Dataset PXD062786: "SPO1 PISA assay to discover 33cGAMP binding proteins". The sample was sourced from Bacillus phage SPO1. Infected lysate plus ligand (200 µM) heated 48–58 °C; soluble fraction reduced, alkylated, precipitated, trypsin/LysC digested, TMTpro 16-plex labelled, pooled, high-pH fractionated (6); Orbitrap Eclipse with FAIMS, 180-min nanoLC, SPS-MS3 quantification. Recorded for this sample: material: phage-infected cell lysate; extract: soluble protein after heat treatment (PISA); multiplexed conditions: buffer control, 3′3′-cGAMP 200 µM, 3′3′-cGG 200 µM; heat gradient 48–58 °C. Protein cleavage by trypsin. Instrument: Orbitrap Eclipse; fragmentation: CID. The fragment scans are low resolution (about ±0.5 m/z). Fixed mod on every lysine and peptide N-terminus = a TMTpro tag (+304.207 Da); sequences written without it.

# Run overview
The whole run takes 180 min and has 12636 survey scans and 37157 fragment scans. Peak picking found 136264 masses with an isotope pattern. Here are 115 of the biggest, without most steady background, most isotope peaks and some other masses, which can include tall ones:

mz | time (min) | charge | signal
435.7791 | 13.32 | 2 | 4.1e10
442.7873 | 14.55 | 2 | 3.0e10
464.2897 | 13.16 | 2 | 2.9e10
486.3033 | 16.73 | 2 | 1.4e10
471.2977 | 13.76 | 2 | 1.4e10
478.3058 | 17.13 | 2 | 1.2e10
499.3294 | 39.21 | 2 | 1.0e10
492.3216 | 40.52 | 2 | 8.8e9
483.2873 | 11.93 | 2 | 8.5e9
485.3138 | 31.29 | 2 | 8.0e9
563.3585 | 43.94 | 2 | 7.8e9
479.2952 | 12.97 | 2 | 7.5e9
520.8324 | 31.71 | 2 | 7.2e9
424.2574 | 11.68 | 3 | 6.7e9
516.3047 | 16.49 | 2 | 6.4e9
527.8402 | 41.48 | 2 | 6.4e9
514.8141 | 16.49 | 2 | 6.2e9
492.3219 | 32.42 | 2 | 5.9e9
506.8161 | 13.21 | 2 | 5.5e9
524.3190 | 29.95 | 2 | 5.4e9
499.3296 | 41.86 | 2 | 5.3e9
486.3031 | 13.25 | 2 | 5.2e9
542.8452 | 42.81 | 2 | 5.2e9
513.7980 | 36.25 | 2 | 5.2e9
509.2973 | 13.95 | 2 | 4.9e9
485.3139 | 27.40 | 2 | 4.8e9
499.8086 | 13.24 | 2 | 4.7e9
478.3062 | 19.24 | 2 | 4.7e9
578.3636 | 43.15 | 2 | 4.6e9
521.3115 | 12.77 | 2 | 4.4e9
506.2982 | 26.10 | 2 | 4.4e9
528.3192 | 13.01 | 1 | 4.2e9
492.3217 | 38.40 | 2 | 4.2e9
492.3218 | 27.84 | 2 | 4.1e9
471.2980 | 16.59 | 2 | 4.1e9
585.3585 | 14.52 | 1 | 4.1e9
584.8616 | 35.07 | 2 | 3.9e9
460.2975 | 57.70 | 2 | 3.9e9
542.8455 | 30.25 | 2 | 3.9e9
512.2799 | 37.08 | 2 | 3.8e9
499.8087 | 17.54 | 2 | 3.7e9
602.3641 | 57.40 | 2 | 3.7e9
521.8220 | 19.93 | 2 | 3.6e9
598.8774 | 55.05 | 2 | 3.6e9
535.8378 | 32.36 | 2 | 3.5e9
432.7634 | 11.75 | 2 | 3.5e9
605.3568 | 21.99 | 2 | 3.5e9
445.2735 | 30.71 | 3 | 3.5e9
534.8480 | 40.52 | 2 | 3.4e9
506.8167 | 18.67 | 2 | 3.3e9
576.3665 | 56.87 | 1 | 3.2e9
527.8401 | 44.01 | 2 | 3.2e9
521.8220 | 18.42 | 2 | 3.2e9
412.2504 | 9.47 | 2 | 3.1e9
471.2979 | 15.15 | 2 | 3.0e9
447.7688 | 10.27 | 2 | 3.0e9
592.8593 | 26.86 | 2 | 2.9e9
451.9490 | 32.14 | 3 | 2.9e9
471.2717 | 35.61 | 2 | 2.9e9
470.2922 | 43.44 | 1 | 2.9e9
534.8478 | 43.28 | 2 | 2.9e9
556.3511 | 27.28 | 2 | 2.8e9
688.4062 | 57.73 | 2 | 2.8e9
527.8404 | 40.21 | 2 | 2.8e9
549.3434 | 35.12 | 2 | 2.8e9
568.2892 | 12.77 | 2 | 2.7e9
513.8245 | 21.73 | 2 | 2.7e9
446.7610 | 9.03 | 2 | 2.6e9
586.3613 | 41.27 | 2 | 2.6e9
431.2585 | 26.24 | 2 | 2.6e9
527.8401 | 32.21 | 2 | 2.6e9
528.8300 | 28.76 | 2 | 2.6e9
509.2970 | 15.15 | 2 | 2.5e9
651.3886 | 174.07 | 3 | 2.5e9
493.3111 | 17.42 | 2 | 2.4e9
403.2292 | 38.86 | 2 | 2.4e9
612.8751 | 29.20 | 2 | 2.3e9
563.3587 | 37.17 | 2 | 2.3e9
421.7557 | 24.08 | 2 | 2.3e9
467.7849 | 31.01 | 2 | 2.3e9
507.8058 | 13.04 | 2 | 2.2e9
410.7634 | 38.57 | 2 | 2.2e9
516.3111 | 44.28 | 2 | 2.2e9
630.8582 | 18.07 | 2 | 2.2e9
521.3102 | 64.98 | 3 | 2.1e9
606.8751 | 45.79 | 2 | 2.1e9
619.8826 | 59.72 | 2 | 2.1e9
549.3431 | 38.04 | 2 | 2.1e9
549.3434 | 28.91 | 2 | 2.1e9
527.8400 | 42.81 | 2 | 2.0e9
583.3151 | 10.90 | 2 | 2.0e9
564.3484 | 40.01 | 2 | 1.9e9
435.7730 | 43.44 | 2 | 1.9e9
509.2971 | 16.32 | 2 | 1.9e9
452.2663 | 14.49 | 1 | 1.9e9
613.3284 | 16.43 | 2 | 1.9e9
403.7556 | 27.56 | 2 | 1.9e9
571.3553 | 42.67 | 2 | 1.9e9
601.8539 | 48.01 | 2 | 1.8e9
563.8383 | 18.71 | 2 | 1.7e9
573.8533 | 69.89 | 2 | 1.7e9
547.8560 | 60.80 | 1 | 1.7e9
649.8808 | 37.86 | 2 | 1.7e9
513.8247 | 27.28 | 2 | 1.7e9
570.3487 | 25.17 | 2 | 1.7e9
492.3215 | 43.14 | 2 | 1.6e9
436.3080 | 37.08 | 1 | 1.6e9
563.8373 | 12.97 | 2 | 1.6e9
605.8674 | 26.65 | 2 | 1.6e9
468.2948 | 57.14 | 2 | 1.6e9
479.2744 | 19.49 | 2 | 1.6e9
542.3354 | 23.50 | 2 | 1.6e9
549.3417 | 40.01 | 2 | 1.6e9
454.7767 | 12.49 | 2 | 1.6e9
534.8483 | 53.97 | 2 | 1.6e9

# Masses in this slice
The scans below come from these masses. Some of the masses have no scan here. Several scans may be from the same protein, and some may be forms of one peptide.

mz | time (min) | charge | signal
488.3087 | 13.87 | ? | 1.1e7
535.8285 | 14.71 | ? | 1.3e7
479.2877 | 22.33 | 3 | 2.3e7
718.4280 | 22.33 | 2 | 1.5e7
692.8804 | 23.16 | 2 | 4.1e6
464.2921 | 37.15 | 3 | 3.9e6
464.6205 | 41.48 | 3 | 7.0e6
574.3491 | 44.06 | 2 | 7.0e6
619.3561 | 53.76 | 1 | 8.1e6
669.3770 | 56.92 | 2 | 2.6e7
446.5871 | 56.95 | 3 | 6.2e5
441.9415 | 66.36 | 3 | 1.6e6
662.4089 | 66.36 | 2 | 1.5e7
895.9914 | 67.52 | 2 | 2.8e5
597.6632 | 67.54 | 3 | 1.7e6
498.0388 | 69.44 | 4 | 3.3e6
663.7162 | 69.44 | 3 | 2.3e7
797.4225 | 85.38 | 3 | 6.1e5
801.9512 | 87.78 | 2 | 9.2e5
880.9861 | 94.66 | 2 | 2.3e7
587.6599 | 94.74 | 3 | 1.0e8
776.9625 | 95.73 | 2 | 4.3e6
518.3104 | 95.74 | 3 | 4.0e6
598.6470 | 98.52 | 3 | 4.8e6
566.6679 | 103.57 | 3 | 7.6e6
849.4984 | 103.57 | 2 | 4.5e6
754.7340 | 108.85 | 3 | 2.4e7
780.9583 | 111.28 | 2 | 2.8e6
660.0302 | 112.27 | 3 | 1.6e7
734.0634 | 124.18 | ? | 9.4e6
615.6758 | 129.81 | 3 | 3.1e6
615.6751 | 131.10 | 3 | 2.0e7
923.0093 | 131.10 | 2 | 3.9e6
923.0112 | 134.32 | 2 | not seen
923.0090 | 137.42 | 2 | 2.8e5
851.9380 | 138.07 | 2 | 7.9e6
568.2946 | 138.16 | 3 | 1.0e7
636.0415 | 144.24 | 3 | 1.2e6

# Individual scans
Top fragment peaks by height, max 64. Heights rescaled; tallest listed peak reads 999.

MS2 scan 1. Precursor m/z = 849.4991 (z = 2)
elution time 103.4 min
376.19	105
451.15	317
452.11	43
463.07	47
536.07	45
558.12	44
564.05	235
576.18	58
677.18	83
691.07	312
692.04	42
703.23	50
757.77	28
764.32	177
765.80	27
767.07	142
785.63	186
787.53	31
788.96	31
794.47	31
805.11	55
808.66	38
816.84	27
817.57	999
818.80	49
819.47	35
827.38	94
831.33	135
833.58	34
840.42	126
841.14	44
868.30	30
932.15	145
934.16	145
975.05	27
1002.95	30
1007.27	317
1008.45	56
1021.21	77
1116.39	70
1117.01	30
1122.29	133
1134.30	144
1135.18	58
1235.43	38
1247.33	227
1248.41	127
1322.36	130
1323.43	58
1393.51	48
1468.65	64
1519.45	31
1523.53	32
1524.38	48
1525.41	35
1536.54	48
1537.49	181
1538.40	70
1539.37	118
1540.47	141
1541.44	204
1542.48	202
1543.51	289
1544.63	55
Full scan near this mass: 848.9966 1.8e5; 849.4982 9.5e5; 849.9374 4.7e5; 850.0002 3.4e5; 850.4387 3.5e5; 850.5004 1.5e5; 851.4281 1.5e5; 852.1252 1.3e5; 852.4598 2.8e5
Marked peaks: 451.15 is y1+ | 564.05 is y2+ | 677.18 is y3+ | 764.32 is y4+ | 1007.27 is y6+ | 1122.29 is y7+ | 1235.43 is y8+ | 1322.36 is y9+ | 376.19 is b1+ | 463.07 is b2+ | 576.18 is b3+ | 691.07 is b4+ | 805.11 is b5+ | 934.16 is b6+ | 1021.21 is b7+ | 1134.30 is b8+ | 1247.33 is b9+ | 558.12 is b3-H2O+ | 1116.39 is b8-H2O+ | 840.42 is precursor-H2O++ | 452.11 is y1+ isotope | 692.04 is b4+ isotope | 1008.45 is y6+ isotope | 1135.18 is b8+ isotope | 1248.41 is b9+ isotope | 1323.43 is y9+ isotope
Likeliest peptide: ASIDNESIIK - 99%

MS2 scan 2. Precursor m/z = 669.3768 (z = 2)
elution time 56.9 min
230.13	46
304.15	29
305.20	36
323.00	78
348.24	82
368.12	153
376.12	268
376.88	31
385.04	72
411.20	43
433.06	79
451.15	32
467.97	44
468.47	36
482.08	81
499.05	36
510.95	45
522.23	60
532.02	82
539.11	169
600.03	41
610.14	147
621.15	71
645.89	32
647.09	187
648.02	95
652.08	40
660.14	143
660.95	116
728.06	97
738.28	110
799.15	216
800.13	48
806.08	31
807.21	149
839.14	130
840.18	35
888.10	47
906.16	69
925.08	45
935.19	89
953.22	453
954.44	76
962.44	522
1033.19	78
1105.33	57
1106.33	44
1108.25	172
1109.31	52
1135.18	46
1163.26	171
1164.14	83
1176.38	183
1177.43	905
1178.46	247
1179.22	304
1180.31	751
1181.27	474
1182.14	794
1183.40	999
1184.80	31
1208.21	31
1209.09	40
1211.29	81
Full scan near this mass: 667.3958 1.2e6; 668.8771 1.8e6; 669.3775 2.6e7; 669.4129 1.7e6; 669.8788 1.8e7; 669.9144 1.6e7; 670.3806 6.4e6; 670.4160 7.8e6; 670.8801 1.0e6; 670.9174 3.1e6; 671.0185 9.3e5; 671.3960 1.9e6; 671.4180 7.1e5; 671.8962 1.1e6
Marked peaks: 385.04 is y3+ | 499.05 is y4+ | 600.03 is y5+ | 728.06 is y6+ | 799.15 is y7+ | 962.44 is y8+ | 376.12 is b1+ | 539.11 is b2+ | 610.14 is b3+ | 738.28 is b4+ | 839.14 is b5+ | 953.22 is b6+ | 1163.26 is b8+ | 368.12 is y3-NH3+ | 935.19 is b6-H2O+ | 1033.19 is b7-NH3+ | 348.24 is a1+ | 510.95 is a2+ | 482.08 is y4-NH3+ or y8++ | 660.14 is precursor-H2O++ | 800.13 is y7+ isotope | 840.18 is b5+ isotope | 1164.14 is b8+ isotope
Likeliest peptide: AYAQTNPLR - 99%

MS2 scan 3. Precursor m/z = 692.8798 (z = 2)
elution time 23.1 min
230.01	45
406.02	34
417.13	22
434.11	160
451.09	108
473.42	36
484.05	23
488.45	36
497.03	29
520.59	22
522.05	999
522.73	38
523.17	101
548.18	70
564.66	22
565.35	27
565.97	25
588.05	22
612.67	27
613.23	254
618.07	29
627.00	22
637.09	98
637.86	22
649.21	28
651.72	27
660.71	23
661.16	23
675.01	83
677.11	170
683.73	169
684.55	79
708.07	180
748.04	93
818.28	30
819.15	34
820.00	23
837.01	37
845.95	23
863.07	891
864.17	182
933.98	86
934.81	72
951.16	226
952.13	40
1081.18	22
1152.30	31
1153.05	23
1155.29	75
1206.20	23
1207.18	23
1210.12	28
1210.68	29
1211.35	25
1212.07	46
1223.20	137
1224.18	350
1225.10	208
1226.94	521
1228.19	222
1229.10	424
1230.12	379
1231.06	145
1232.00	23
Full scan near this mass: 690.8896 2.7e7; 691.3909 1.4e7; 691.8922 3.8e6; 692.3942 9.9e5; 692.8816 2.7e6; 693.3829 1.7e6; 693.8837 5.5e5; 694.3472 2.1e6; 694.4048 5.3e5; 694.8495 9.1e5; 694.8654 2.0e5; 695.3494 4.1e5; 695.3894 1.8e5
Marked peaks: 451.09 is y1+ | 522.05 is y2+ | 637.09 is y3+ | 708.07 is y4+ | 951.16 is y6+ | 434.11 is b1+ | 548.18 is b2+ | 677.11 is b3+ | 748.04 is b4+ | 863.07 is b5+ | 933.98 is b6+ | 819.15 is y5-H2O+ | 845.95 is b5-NH3+ | 406.02 is a1+ | 683.73 is precursor-H2O++ | 820.00 is y5-H2O+ isotope | 864.17 is b5+ isotope | 952.13 is y6+ isotope
Likeliest peptide: ENEADAK - 99%

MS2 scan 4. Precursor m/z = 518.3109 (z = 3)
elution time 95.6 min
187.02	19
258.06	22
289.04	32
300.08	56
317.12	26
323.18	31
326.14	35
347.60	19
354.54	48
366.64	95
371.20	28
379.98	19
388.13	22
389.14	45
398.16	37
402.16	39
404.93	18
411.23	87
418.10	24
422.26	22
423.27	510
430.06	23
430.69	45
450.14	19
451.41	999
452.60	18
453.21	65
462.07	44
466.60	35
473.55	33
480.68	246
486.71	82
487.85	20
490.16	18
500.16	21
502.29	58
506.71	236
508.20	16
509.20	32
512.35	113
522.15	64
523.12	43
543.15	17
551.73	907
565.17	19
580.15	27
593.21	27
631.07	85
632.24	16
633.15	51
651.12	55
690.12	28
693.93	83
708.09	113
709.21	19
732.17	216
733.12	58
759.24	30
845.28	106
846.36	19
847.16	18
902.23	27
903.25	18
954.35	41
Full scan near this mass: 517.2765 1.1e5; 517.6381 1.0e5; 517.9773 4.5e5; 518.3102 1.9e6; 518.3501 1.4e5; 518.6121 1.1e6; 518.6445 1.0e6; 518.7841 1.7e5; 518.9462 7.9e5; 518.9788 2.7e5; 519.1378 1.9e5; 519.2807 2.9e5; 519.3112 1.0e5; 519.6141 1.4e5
Marked peaks: 522.15 is y2+ | 651.12 is y3+ | 708.09 is y4+ | 354.54 is y4++ | 411.23 is y5++ | 732.17 is b4+ | 366.64 is b4++ | 845.28 is b5+ | 423.27 is b5++ | 902.23 is b6+ | 551.73 is b8++ | 633.15 is y3-H2O+ | 451.41 is b6++ or y1+ | 512.35 is precursor-H2O+++ | 709.21 is y4+ isotope | 733.12 is b4+ isotope | 846.36 is b5+ isotope | 903.25 is b6+ isotope
Likeliest peptide: ADLQLGEAK - 99%

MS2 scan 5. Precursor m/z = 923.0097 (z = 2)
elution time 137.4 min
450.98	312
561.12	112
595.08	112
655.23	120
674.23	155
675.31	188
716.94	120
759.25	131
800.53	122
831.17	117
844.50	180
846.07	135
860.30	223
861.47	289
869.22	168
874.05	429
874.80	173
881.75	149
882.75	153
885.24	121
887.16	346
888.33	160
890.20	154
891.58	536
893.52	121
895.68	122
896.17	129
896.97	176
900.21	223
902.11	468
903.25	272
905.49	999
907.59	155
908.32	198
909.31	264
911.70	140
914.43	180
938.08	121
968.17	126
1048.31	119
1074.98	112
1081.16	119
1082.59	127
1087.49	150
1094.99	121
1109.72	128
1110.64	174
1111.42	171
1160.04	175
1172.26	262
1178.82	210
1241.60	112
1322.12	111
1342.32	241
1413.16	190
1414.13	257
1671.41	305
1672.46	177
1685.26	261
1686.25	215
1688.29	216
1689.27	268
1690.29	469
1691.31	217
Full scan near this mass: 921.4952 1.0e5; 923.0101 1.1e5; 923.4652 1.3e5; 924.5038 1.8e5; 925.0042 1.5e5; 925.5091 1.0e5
Marked peaks: 561.12 is b3+ | 674.23 is b4+ | 1082.59 is y10-H2O+ | 1110.64 is b9-H2O+
Likeliest peptide: QAGIAANVVAEINDR - 65%

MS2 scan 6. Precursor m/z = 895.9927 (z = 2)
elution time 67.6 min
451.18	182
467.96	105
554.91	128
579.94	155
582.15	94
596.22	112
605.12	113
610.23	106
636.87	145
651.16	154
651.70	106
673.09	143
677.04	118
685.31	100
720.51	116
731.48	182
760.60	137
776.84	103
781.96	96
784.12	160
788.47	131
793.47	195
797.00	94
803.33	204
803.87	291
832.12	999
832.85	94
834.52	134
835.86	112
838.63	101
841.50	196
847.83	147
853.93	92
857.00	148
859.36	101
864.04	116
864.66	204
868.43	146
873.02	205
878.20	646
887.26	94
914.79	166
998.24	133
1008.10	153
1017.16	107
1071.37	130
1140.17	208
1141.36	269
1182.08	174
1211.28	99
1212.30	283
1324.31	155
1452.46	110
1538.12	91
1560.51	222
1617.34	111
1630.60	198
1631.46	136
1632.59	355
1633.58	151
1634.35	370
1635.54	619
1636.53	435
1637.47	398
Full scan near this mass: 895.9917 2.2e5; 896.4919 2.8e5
Marked peaks: 451.18 is y1+ | 579.94 is y2+ | 651.16 is y3+ | 793.47 is y5+ | 467.96 is b1+ | 554.91 is b2+ | 998.24 is b6+ | 1140.17 is b8+ | 1211.28 is b9+
Likeliest peptide: YSVEQSAAAEK - 90%

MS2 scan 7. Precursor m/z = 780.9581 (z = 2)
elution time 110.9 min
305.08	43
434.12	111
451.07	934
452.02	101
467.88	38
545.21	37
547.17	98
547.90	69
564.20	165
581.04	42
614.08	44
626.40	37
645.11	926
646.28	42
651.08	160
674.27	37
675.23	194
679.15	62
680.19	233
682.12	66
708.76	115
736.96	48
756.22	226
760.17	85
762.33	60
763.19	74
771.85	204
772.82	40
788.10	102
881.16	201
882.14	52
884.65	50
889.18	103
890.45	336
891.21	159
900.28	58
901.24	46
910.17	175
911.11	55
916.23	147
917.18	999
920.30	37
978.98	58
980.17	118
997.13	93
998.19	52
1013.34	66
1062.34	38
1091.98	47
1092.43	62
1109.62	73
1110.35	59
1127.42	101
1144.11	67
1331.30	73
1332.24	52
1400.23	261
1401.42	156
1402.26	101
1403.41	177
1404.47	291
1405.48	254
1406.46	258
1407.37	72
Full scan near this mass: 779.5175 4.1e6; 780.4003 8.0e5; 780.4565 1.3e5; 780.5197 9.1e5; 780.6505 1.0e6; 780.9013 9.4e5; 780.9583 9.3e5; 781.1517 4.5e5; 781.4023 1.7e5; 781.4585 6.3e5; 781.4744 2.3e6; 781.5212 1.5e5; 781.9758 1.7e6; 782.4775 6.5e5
Marked peaks: 451.07 is y1+ | 564.20 is y2+ | 651.08 is y3+ | 881.16 is y5+ | 980.17 is y6+ | 1127.42 is y7+ | 581.04 is b2+ | 680.19 is b3+ | 910.17 is b5+ | 997.13 is b6+ | 547.17 is y2-NH3+ | 762.33 is y4-H2O+ | 1092.43 is b7-H2O+ | 434.12 is b1+ or y1-NH3+ | 771.85 is precursor-H2O++ | 452.02 is y1+ isotope | 882.14 is y5+ isotope | 911.11 is b5+ isotope | 998.19 is b6+ isotope
Likeliest peptide: EFVTESIK - 70%

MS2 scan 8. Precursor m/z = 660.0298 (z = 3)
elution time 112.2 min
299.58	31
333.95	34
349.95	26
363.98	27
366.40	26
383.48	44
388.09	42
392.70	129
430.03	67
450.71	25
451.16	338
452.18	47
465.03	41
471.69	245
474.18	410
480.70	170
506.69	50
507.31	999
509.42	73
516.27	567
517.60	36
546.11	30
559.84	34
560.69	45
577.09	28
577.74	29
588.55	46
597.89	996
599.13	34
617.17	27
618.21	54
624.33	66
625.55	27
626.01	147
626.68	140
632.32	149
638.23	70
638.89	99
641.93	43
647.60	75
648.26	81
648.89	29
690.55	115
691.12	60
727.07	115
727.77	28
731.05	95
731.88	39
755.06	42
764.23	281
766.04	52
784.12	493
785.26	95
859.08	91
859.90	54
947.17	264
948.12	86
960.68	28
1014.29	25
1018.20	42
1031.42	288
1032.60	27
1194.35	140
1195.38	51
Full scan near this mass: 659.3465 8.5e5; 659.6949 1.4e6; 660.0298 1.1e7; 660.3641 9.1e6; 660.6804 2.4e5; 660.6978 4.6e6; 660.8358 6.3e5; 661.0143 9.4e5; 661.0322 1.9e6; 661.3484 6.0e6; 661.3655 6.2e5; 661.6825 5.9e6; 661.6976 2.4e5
Marked peaks: 451.16 is y1+ | 727.07 is y3+ | 784.12 is y4+ | 392.70 is y4++ | 947.17 is y5+ | 474.18 is y5++ | 1018.20 is y6+ | 509.42 is y6++ | 624.33 is y8++ | 618.21 is b3+ | 731.05 is b4+ | 859.08 is b5+ | 480.70 is b6++ | 1031.42 is b7+ | 516.27 is b7++ | 1194.35 is b8+ | 626.01 is b9++ | 690.55 is b10++ | 766.04 is y4-H2O+ | 471.69 is b6-H2O++ | 507.31 is b7-H2O++ | 597.89 is y2+ or b8++ | 452.18 is y1+ isotope | 731.88 is b4+ isotope | 785.26 is y4+ isotope | 859.90 is b5+ isotope | 948.12 is y5+ isotope | 1032.60 is b7+ isotope | 1195.38 is b8+ isotope
Likeliest peptide: EALIQTAYGEM[+15.9949]K - 99%

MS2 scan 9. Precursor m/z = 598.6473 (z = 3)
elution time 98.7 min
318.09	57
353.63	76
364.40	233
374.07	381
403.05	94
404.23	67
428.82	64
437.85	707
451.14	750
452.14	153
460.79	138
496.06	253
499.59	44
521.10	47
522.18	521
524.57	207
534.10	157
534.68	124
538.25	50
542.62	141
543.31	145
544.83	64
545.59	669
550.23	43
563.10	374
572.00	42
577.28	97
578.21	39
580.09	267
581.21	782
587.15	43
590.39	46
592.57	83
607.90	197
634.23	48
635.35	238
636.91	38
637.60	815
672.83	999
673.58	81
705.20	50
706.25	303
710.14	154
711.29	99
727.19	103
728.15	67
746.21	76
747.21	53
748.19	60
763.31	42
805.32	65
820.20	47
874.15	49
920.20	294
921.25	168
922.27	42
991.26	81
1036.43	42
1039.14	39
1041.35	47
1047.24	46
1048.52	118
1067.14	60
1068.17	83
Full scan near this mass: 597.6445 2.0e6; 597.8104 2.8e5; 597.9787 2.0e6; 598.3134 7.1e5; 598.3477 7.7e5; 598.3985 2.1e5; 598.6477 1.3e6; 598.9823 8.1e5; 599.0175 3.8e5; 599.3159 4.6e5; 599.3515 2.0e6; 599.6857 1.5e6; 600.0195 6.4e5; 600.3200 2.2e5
Marked peaks: 451.14 is y1+ | 580.09 is y2+ | 727.19 is y3+ | 437.85 is y4++ | 542.62 is y6++ | 581.21 is b2+ | 710.14 is b3+ | 920.20 is b5+ | 460.79 is b5++ | 607.90 is b7++ | 563.10 is b2-H2O+ or y2-NH3+ | 592.57 is precursor-H2O+++ | 921.25 is b5+ isotope
Likeliest peptide: M[+15.9949]EEPIFM[+15.9949]EK - 90%

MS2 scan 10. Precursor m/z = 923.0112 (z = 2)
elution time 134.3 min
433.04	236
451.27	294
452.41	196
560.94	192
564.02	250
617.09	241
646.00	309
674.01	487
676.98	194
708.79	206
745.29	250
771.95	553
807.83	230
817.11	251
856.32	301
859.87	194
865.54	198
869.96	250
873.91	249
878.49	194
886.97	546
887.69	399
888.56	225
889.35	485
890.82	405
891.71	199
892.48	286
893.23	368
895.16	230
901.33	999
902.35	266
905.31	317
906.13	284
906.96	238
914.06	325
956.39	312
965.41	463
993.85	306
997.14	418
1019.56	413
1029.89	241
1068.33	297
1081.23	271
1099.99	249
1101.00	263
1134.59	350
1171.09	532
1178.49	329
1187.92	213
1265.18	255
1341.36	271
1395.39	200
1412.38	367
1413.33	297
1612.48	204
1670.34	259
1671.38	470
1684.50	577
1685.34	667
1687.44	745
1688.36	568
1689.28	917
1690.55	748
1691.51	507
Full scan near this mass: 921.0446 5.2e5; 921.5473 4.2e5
Marked peaks: 646.00 is y5+ | 1341.36 is y13+ | 1412.38 is y14+ | 433.04 is b1+ | 560.94 is b3+ | 674.01 is b4+ | 745.29 is b5+ | 1395.39 is y14-NH3+ | 914.06 is precursor-H2O++ | 1413.33 is y14+ isotope
Likeliest peptide: QAGIAANVVAEINDR - 90%

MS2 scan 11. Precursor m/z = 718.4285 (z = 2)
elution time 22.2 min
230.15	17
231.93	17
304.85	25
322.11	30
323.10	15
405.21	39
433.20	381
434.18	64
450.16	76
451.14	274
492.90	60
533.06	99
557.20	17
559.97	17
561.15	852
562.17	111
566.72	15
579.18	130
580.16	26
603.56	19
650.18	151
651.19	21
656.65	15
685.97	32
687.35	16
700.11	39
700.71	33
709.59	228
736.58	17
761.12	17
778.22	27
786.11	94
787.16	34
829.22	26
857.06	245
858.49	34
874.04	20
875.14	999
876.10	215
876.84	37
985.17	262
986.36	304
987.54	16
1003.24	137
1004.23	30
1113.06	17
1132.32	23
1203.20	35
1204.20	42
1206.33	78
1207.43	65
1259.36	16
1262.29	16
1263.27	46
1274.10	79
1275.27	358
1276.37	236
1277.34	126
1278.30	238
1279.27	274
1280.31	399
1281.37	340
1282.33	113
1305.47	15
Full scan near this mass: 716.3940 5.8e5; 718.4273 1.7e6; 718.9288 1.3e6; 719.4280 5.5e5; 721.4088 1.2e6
Marked peaks: 451.14 is y1+ | 579.18 is y2+ | 650.18 is y3+ | 778.22 is y4+ | 875.14 is y5+ | 1003.24 is y6+ | 433.20 is b1+ | 561.15 is b2+ | 786.11 is b4+ | 857.06 is b5+ | 985.17 is b6+ | 986.36 is y6-NH3+ | 405.21 is a1+ | 533.06 is a2+ | 829.22 is a5+ | 434.18 is b1+ isotope | 562.17 is b2+ isotope | 580.16 is y2+ isotope | 651.19 is y3+ isotope | 787.16 is b4+ isotope | 876.10 is y5+ isotope | 987.54 is y6-NH3+ isotope | 1004.23 is y6+ isotope
Likeliest peptide: QQPQAQK - 99%

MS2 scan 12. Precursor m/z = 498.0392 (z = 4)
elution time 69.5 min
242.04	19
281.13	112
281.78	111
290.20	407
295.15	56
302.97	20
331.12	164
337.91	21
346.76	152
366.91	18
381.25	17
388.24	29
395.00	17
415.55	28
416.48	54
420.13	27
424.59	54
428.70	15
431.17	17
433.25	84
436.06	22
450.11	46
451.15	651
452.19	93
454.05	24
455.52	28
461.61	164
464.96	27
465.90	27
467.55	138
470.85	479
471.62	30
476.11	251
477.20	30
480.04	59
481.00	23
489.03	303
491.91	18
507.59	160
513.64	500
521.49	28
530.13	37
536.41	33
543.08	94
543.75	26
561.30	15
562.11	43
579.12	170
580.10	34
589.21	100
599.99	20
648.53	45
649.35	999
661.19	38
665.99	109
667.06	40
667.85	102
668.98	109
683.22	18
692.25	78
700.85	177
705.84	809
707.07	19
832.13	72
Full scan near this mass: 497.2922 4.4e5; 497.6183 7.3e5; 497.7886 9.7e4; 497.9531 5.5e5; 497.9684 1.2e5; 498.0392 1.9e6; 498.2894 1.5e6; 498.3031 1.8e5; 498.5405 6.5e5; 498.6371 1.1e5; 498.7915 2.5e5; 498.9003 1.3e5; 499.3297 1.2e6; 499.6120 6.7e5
Marked peaks: 451.15 is y1+ | 579.12 is y2+ | 290.20 is y2++ | 346.76 is y3++ | 700.85 is y9++ | 467.55 is y9+++ | 476.11 is b2+ | 589.21 is b3+ | 543.08 is b7++ | 649.35 is b9++ | 705.84 is b10++ | 433.25 is y1-H2O+ | 452.19 is y1+ isotope | 477.20 is b2+ isotope | 580.10 is y2+ isotope
Likeliest peptide: GNLPNREPDIQK - 98%

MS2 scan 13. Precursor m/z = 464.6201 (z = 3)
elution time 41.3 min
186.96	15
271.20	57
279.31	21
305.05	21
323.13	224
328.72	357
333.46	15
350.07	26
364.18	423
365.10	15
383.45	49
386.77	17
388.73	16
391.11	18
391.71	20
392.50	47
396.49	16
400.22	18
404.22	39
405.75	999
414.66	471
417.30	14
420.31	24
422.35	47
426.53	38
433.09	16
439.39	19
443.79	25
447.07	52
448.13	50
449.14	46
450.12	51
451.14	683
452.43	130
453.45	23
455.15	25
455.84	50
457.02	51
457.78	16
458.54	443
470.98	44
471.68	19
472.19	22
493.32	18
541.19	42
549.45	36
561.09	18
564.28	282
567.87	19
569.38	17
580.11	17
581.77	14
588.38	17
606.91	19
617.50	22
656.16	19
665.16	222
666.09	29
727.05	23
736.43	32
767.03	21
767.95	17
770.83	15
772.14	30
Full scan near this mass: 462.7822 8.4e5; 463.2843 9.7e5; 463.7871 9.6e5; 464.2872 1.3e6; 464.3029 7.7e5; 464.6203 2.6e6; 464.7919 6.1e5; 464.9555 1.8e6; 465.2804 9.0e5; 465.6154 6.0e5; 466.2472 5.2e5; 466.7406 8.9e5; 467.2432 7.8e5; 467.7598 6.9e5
Marked peaks: 451.14 is y1+ | 564.28 is y2+ | 665.16 is y3+ | 736.43 is y4+ | 404.22 is b1+ | 541.19 is b2+ | 328.72 is b3++ | 364.18 is b4++ | 414.66 is b5++ | 405.75 is b5-H2O++ | 458.54 is precursor-H2O+++ | 666.09 is y3+ isotope
Likeliest peptide: VHN[+0.9840]ATIK - 98%

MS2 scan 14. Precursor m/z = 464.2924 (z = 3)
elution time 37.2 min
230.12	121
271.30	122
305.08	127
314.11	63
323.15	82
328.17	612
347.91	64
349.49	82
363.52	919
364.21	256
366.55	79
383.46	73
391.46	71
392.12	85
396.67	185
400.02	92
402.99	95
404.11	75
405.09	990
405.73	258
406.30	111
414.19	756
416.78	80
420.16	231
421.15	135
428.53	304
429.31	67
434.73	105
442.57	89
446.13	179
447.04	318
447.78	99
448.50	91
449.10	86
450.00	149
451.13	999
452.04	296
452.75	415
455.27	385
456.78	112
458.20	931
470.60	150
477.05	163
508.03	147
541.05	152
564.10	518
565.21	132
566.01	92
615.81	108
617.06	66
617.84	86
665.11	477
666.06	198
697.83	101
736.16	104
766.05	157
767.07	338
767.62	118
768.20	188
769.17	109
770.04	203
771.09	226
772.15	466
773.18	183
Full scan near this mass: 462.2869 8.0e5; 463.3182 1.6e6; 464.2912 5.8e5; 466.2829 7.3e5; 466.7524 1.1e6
Relative to scan 13, this peptide measures about 0.98 Da lighter. Shared peaks include scan 13's b2+, b5++, y1+, y2+, y3+ and y4+.
Marked peaks: 451.13 is y1+ | 564.10 is y2+ | 665.11 is y3+ | 736.16 is y4+ | 541.05 is b2+ | 328.17 is b3++ | 363.52 is b4++ | 414.19 is b5++ | 470.60 is b6++ | 416.78 is y5-H2O++ | 458.20 is precursor-H2O+++ | 452.04 is y1+ isotope | 565.21 is y2+ isotope | 666.06 is y3+ isotope
Likeliest peptide: VHNATIK - 95%

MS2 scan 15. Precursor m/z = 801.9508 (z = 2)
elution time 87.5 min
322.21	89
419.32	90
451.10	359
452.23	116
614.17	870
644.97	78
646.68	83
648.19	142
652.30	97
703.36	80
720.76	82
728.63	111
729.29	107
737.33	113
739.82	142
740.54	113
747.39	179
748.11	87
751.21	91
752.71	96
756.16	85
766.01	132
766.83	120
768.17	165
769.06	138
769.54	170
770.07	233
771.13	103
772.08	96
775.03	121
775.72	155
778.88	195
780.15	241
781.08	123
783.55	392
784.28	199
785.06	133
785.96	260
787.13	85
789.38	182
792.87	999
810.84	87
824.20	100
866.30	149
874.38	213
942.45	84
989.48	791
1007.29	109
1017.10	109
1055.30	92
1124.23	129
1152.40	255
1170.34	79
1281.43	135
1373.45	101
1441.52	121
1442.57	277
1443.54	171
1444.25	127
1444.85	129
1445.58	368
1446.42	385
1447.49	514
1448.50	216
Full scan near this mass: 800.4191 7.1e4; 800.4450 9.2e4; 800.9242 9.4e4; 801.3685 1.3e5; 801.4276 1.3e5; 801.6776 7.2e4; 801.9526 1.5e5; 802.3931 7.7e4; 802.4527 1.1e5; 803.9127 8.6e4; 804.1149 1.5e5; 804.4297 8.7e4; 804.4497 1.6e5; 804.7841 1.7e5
Marked peaks: 451.10 is y1+ | 614.17 is y2+ | 729.29 is y3+ | 942.45 is y5+ | 1055.30 is y6+ | 419.32 is b1+ | 874.38 is b5+ | 989.48 is b6+ | 1152.40 is b7+ | 792.87 is precursor-H2O++ | 452.23 is y1+ isotope
Likeliest peptide: NELNVDYK - 99%

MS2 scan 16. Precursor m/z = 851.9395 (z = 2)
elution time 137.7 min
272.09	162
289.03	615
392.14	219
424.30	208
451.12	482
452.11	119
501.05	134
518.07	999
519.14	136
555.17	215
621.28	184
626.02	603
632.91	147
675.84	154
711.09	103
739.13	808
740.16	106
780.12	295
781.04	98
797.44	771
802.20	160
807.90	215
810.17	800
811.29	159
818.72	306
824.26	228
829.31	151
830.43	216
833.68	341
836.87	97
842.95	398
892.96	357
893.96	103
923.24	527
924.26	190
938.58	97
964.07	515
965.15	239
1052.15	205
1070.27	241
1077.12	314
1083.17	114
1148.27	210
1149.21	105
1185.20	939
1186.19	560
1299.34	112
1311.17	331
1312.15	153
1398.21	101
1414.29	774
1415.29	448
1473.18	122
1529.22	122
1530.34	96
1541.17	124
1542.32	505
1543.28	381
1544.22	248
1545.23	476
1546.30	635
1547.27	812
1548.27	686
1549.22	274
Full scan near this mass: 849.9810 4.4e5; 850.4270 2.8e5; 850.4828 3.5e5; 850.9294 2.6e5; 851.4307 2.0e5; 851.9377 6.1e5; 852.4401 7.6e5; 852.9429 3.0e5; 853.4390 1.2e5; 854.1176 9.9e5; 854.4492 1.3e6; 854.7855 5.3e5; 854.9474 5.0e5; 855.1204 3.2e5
Marked peaks: 289.03 is y2+ | 518.07 is y4+ | 632.91 is y5+ | 780.12 is y6+ | 892.96 is y7+ | 964.07 is y8+ | 1077.12 is y9+ | 1148.27 is y10+ | 1311.17 is y11+ | 392.14 is b1+ | 555.17 is b2+ | 626.02 is b3+ | 739.13 is b4+ | 810.17 is b5+ | 923.24 is b6+ | 1070.27 is b7+ | 1185.20 is b8+ | 1299.34 is b9+ | 1414.29 is b10+ | 1052.15 is b7-H2O+ | 711.09 is a4+ | 842.95 is precursor-H2O++ | 519.14 is y4+ isotope | 740.16 is b4+ isotope | 781.04 is y6+ isotope | 811.29 is b5+ isotope | 893.96 is y7+ isotope | 924.26 is b6+ isotope | 965.15 is y8+ isotope | 1149.21 is y10+ isotope | 1186.19 is b8+ isotope | 1312.15 is y11+ isotope | 1415.29 is b10+ isotope
Likeliest peptide: SYAIALFDNDNR - 99%

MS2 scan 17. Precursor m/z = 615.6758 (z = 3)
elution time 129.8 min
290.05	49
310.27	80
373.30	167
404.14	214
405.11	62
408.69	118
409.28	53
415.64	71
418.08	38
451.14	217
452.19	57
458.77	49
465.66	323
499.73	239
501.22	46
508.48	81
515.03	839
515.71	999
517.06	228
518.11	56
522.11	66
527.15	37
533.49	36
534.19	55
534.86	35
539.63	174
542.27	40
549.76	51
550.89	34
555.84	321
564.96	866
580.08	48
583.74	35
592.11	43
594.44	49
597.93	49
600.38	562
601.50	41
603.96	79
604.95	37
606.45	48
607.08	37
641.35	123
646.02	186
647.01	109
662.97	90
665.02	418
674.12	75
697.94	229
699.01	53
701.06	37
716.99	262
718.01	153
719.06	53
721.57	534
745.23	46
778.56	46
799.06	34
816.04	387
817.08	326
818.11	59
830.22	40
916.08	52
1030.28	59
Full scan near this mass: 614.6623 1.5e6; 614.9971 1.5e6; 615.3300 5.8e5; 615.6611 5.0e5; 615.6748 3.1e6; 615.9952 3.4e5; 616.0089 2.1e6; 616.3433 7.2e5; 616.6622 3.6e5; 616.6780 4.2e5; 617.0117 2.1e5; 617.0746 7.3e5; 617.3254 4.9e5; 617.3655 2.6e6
Same neutral mass as scan 10, at another charge, but 5 min earlier. Shared peaks include that scan's b4+, b5+ and y5+.
Marked peaks: 290.05 is y2+ | 404.14 is y3+ | 517.06 is y4+ | 646.02 is y5+ | 716.99 is y6+ | 674.12 is b4+ | 745.23 is b5+ | 465.66 is b7++ | 564.96 is b9++ | 600.38 is b10++ | 665.02 is b11++ | 721.57 is b12++ | 555.84 is b9-H2O++ | 408.69 is y7++ or b6++ | 515.03 is y9++ or b8++ | 816.04 is y7+ or b6+ | 518.11 is y4+ isotope | 718.01 is y6+ isotope
Likeliest peptide: QAGIAANVVAEINDR - 99%

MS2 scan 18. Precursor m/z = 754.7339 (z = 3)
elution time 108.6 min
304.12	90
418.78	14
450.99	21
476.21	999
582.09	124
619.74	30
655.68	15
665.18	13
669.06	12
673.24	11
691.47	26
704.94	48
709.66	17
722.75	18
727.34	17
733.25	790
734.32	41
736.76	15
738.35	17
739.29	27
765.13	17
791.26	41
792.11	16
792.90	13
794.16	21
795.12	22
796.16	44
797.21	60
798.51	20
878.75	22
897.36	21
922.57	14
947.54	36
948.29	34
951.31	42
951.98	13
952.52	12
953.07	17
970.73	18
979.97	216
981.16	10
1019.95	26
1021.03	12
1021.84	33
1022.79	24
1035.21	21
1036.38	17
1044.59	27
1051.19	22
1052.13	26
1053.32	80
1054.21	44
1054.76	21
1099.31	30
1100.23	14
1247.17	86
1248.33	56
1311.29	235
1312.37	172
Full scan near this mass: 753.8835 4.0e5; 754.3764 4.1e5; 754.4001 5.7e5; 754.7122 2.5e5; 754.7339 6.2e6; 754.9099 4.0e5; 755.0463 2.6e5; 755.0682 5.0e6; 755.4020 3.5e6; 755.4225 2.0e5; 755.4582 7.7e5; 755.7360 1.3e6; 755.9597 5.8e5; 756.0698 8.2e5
Marked peaks: 304.12 is y2+ | 1099.31 is y9+ | 1311.29 is y11+ | 951.31 is b3+ | 476.21 is b3++ | 582.09 is b5++ | 797.21 is b9++ | 878.75 is b10++ | 979.97 is b12++ | 1044.59 is b13++ | 1100.23 is y9+ isotope | 1312.37 is y11+ isotope
Likeliest peptide: KVDPDM[+15.9949]VLAYSDER - 99%
From: Gp36.3 (36.3, B6V2H5)

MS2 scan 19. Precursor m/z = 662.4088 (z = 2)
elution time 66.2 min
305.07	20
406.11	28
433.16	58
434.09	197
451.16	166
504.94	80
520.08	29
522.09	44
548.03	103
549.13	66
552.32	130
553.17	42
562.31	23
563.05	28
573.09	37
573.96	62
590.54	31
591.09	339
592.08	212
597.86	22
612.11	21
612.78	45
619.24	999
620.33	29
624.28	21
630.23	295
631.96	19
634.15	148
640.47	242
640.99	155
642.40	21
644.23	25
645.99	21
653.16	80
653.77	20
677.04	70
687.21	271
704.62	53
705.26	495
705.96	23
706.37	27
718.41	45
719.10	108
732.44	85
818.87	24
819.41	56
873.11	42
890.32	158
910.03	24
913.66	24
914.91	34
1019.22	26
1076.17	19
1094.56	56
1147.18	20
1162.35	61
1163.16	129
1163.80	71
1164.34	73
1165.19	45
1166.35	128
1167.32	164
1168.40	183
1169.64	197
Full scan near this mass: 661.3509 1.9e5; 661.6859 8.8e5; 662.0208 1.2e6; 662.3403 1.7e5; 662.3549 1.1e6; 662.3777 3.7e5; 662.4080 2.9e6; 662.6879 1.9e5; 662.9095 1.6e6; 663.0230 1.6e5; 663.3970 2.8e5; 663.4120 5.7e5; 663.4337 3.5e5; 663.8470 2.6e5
Marked peaks: 451.16 is y1+ | 522.09 is y2+ | 619.24 is y3+ | 732.44 is y4+ | 819.41 is y5+ | 890.32 is y6+ | 434.09 is b1+ | 705.26 is b4+ | 433.16 is y1-H2O+ | 687.21 is b4-H2O+ | 406.11 is a1+ | 620.33 is y3+ isotope
Likeliest peptide: EASIPAK - 99%

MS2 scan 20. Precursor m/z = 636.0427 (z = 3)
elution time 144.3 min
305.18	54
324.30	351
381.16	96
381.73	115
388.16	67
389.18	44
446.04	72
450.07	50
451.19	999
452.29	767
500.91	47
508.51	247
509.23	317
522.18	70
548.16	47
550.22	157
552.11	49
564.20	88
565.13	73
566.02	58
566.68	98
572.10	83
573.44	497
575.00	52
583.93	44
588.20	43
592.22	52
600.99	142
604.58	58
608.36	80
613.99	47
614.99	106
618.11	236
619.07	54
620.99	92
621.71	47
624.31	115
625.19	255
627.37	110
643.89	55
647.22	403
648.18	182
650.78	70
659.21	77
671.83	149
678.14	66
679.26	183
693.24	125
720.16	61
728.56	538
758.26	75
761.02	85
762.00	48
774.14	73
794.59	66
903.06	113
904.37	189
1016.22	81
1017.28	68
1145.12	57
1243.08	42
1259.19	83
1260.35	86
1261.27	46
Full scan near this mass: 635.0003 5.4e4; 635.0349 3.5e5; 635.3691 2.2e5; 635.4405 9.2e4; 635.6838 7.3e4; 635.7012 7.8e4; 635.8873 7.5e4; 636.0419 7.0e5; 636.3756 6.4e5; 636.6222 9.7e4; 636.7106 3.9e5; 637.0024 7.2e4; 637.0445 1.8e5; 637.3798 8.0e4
Marked peaks: 451.19 is y1+ | 550.22 is y2+ | 647.22 is y3+ | 324.30 is y3++ | 381.16 is y4++ | 566.68 is y7++ | 624.31 is y8++ | 588.20 is b3+ | 659.21 is b4+ | 774.14 is b5+ | 1016.22 is b7+ | 509.23 is b7++ | 573.44 is b8++ | 679.26 is b10++ | 728.56 is b11++ | 564.20 is b8-H2O++ | 648.18 is y3+ isotope
Likeliest peptide: GILADEIENPVK - 99%

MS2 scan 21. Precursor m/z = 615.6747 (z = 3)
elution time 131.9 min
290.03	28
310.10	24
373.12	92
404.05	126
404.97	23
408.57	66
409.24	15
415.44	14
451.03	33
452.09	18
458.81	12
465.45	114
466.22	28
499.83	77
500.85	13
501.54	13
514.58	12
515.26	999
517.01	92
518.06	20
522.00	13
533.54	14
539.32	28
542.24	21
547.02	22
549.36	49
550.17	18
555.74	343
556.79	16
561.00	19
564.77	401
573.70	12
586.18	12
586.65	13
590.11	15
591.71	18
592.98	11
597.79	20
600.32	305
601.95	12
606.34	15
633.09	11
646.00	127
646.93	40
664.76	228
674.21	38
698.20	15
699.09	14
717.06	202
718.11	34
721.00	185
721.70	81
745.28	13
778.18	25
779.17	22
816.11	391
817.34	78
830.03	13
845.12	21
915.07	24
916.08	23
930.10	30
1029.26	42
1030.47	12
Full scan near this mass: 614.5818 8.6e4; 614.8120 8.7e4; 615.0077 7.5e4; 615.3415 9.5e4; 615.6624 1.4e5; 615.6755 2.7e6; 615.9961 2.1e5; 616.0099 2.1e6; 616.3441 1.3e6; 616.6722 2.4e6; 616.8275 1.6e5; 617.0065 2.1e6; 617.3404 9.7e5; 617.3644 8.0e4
The same precursor as scan 17, but 2 min later. Shared peaks include scan 17's b9++, b10++, b11++, y2+, y3+, y4+, y5+ and y6+.
Marked peaks: 290.03 is y2+ | 404.05 is y3+ | 517.01 is y4+ | 646.00 is y5+ | 717.06 is y6+ | 915.07 is y8+ | 674.21 is b4+ | 373.12 is b5++ | 930.10 is b7+ | 465.45 is b7++ | 564.77 is b9++ | 600.32 is b10++ | 664.76 is b11++ | 721.00 is b12++ | 778.18 is b13++ | 555.74 is b9-H2O++ | 515.26 is b8++ or y9++ | 816.11 is y7+ or b6+ | 518.06 is y4+ isotope | 646.93 is y5+ isotope | 718.11 is y6+ isotope
Likeliest peptide: QAGIAANVVAEINDR - 99%

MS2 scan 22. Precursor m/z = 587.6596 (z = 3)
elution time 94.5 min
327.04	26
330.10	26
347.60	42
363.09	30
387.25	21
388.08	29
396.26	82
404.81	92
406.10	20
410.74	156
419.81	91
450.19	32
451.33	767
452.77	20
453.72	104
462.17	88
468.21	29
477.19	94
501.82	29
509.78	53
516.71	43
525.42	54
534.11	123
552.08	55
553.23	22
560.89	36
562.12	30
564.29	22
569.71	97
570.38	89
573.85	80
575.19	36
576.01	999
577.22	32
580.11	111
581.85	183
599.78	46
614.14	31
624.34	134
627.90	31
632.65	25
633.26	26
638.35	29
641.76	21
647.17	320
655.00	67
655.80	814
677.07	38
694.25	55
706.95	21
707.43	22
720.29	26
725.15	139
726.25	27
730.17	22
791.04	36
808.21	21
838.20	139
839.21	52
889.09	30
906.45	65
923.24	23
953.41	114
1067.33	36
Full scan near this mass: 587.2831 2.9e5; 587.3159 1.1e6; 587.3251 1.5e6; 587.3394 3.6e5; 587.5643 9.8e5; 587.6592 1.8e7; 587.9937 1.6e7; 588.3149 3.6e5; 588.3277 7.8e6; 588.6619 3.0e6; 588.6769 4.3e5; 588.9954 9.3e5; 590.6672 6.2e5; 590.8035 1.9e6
Marked peaks: 451.33 is y1+ | 580.11 is y2+ | 694.25 is y3+ | 808.21 is y4+ | 404.81 is y4++ | 923.24 is y5+ | 462.17 is y5++ | 569.71 is y7++ | 406.10 is b1+ | 624.34 is b3+ | 725.15 is b4+ | 838.20 is b5+ | 419.81 is b5++ | 953.41 is b6+ | 477.19 is b6++ | 1067.33 is b7+ | 534.11 is b7++ | 655.80 is b9++ | 410.74 is b5-H2O++ | 647.17 is b9-H2O++ | 453.72 is y5-NH3++ or y5-H2O++ | 581.85 is precursor-H2O+++ | 726.25 is b4+ isotope | 839.21 is b5+ isotope
Likeliest peptide: TFATLDNNEK - 99%

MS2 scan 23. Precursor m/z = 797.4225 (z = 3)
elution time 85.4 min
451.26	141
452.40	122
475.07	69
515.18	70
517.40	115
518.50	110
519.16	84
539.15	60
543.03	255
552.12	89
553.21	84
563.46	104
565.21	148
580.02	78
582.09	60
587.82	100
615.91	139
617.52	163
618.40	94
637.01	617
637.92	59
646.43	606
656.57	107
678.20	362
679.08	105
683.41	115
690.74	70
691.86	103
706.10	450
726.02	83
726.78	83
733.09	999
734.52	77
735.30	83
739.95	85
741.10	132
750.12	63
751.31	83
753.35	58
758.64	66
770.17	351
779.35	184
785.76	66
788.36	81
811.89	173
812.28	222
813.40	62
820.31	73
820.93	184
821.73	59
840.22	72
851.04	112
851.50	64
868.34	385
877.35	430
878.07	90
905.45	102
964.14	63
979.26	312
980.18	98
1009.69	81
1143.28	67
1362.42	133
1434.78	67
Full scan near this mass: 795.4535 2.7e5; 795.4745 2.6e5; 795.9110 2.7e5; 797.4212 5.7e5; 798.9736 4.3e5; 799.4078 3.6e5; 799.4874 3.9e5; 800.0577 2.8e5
Marked peaks: 451.26 is y1+ | 580.02 is y2+ | 637.01 is y3+ | 851.04 is y5+ | 979.26 is y7+ | 785.76 is y13++ | 820.31 is b4+ | 656.57 is b9++ | 734.52 is b11++ | 770.17 is b12++ | 820.93 is b13++ | 877.35 is b14++ | 733.09 is y4-NH3+ | 811.89 is b13-H2O++ | 868.34 is b14-H2O++ | 678.20 is y10++ or a3+ | 706.10 is b3+ or b10++ | 637.92 is y3+ isotope | 980.18 is y7+ isotope
Likeliest peptide: YHTNAGSNYVGATIGEK - 99%

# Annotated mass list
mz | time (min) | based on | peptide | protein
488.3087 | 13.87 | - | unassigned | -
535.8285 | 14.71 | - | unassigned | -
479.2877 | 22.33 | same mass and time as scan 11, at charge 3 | QQPQAQK | -
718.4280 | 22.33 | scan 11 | QQPQAQK | -
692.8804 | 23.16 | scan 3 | ENEADAK | -
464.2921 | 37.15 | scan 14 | VHNATIK | -
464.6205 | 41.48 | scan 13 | VHN[+0.9840]ATIK | -
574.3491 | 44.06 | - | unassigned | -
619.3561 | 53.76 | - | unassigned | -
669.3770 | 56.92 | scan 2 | AYAQTNPLR | -
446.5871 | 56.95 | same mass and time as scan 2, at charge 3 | AYAQTNPLR | -
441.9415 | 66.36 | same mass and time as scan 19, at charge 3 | EASIPAK | -
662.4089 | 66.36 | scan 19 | EASIPAK | -
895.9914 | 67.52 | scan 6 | YSVEQSAAAEK | -
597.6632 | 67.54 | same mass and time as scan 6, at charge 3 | YSVEQSAAAEK | -
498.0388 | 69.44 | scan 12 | GNLPNREPDIQK | -
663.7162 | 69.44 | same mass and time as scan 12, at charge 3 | GNLPNREPDIQK | -
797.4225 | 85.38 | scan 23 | YHTNAGSNYVGATIGEK | -
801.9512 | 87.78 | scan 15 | NELNVDYK | -
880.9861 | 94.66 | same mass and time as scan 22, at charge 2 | TFATLDNNEK | -
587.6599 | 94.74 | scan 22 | TFATLDNNEK | -
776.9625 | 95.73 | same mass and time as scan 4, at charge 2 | ADLQLGEAK | -
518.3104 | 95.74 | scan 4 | ADLQLGEAK | -
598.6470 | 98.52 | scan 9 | M[+15.9949]EEPIFM[+15.9949]EK | -
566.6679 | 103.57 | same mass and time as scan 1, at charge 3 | ASIDNESIIK | -
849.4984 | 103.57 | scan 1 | ASIDNESIIK | -
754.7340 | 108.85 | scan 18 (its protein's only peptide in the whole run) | KVDPDM[+15.9949]VLAYSDER | Gp36.3 (B6V2H5) (rests on one peptide)
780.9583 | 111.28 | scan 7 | EFVTESIK (uncertain) | -
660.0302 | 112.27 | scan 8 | EALIQTAYGEM[+15.9949]K | -
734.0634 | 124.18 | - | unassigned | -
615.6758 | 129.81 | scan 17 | QAGIAANVVAEINDR | -
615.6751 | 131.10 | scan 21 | QAGIAANVVAEINDR | -
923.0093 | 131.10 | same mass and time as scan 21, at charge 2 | QAGIAANVVAEINDR | -
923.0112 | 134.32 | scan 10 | QAGIAANVVAEINDR | -
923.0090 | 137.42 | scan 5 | QAGIAANVVAEINDR (uncertain) | -
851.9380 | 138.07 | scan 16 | SYAIALFDNDNR | -
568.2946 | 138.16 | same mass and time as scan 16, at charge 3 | SYAIALFDNDNR | -
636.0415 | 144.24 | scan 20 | GILADEIENPVK | -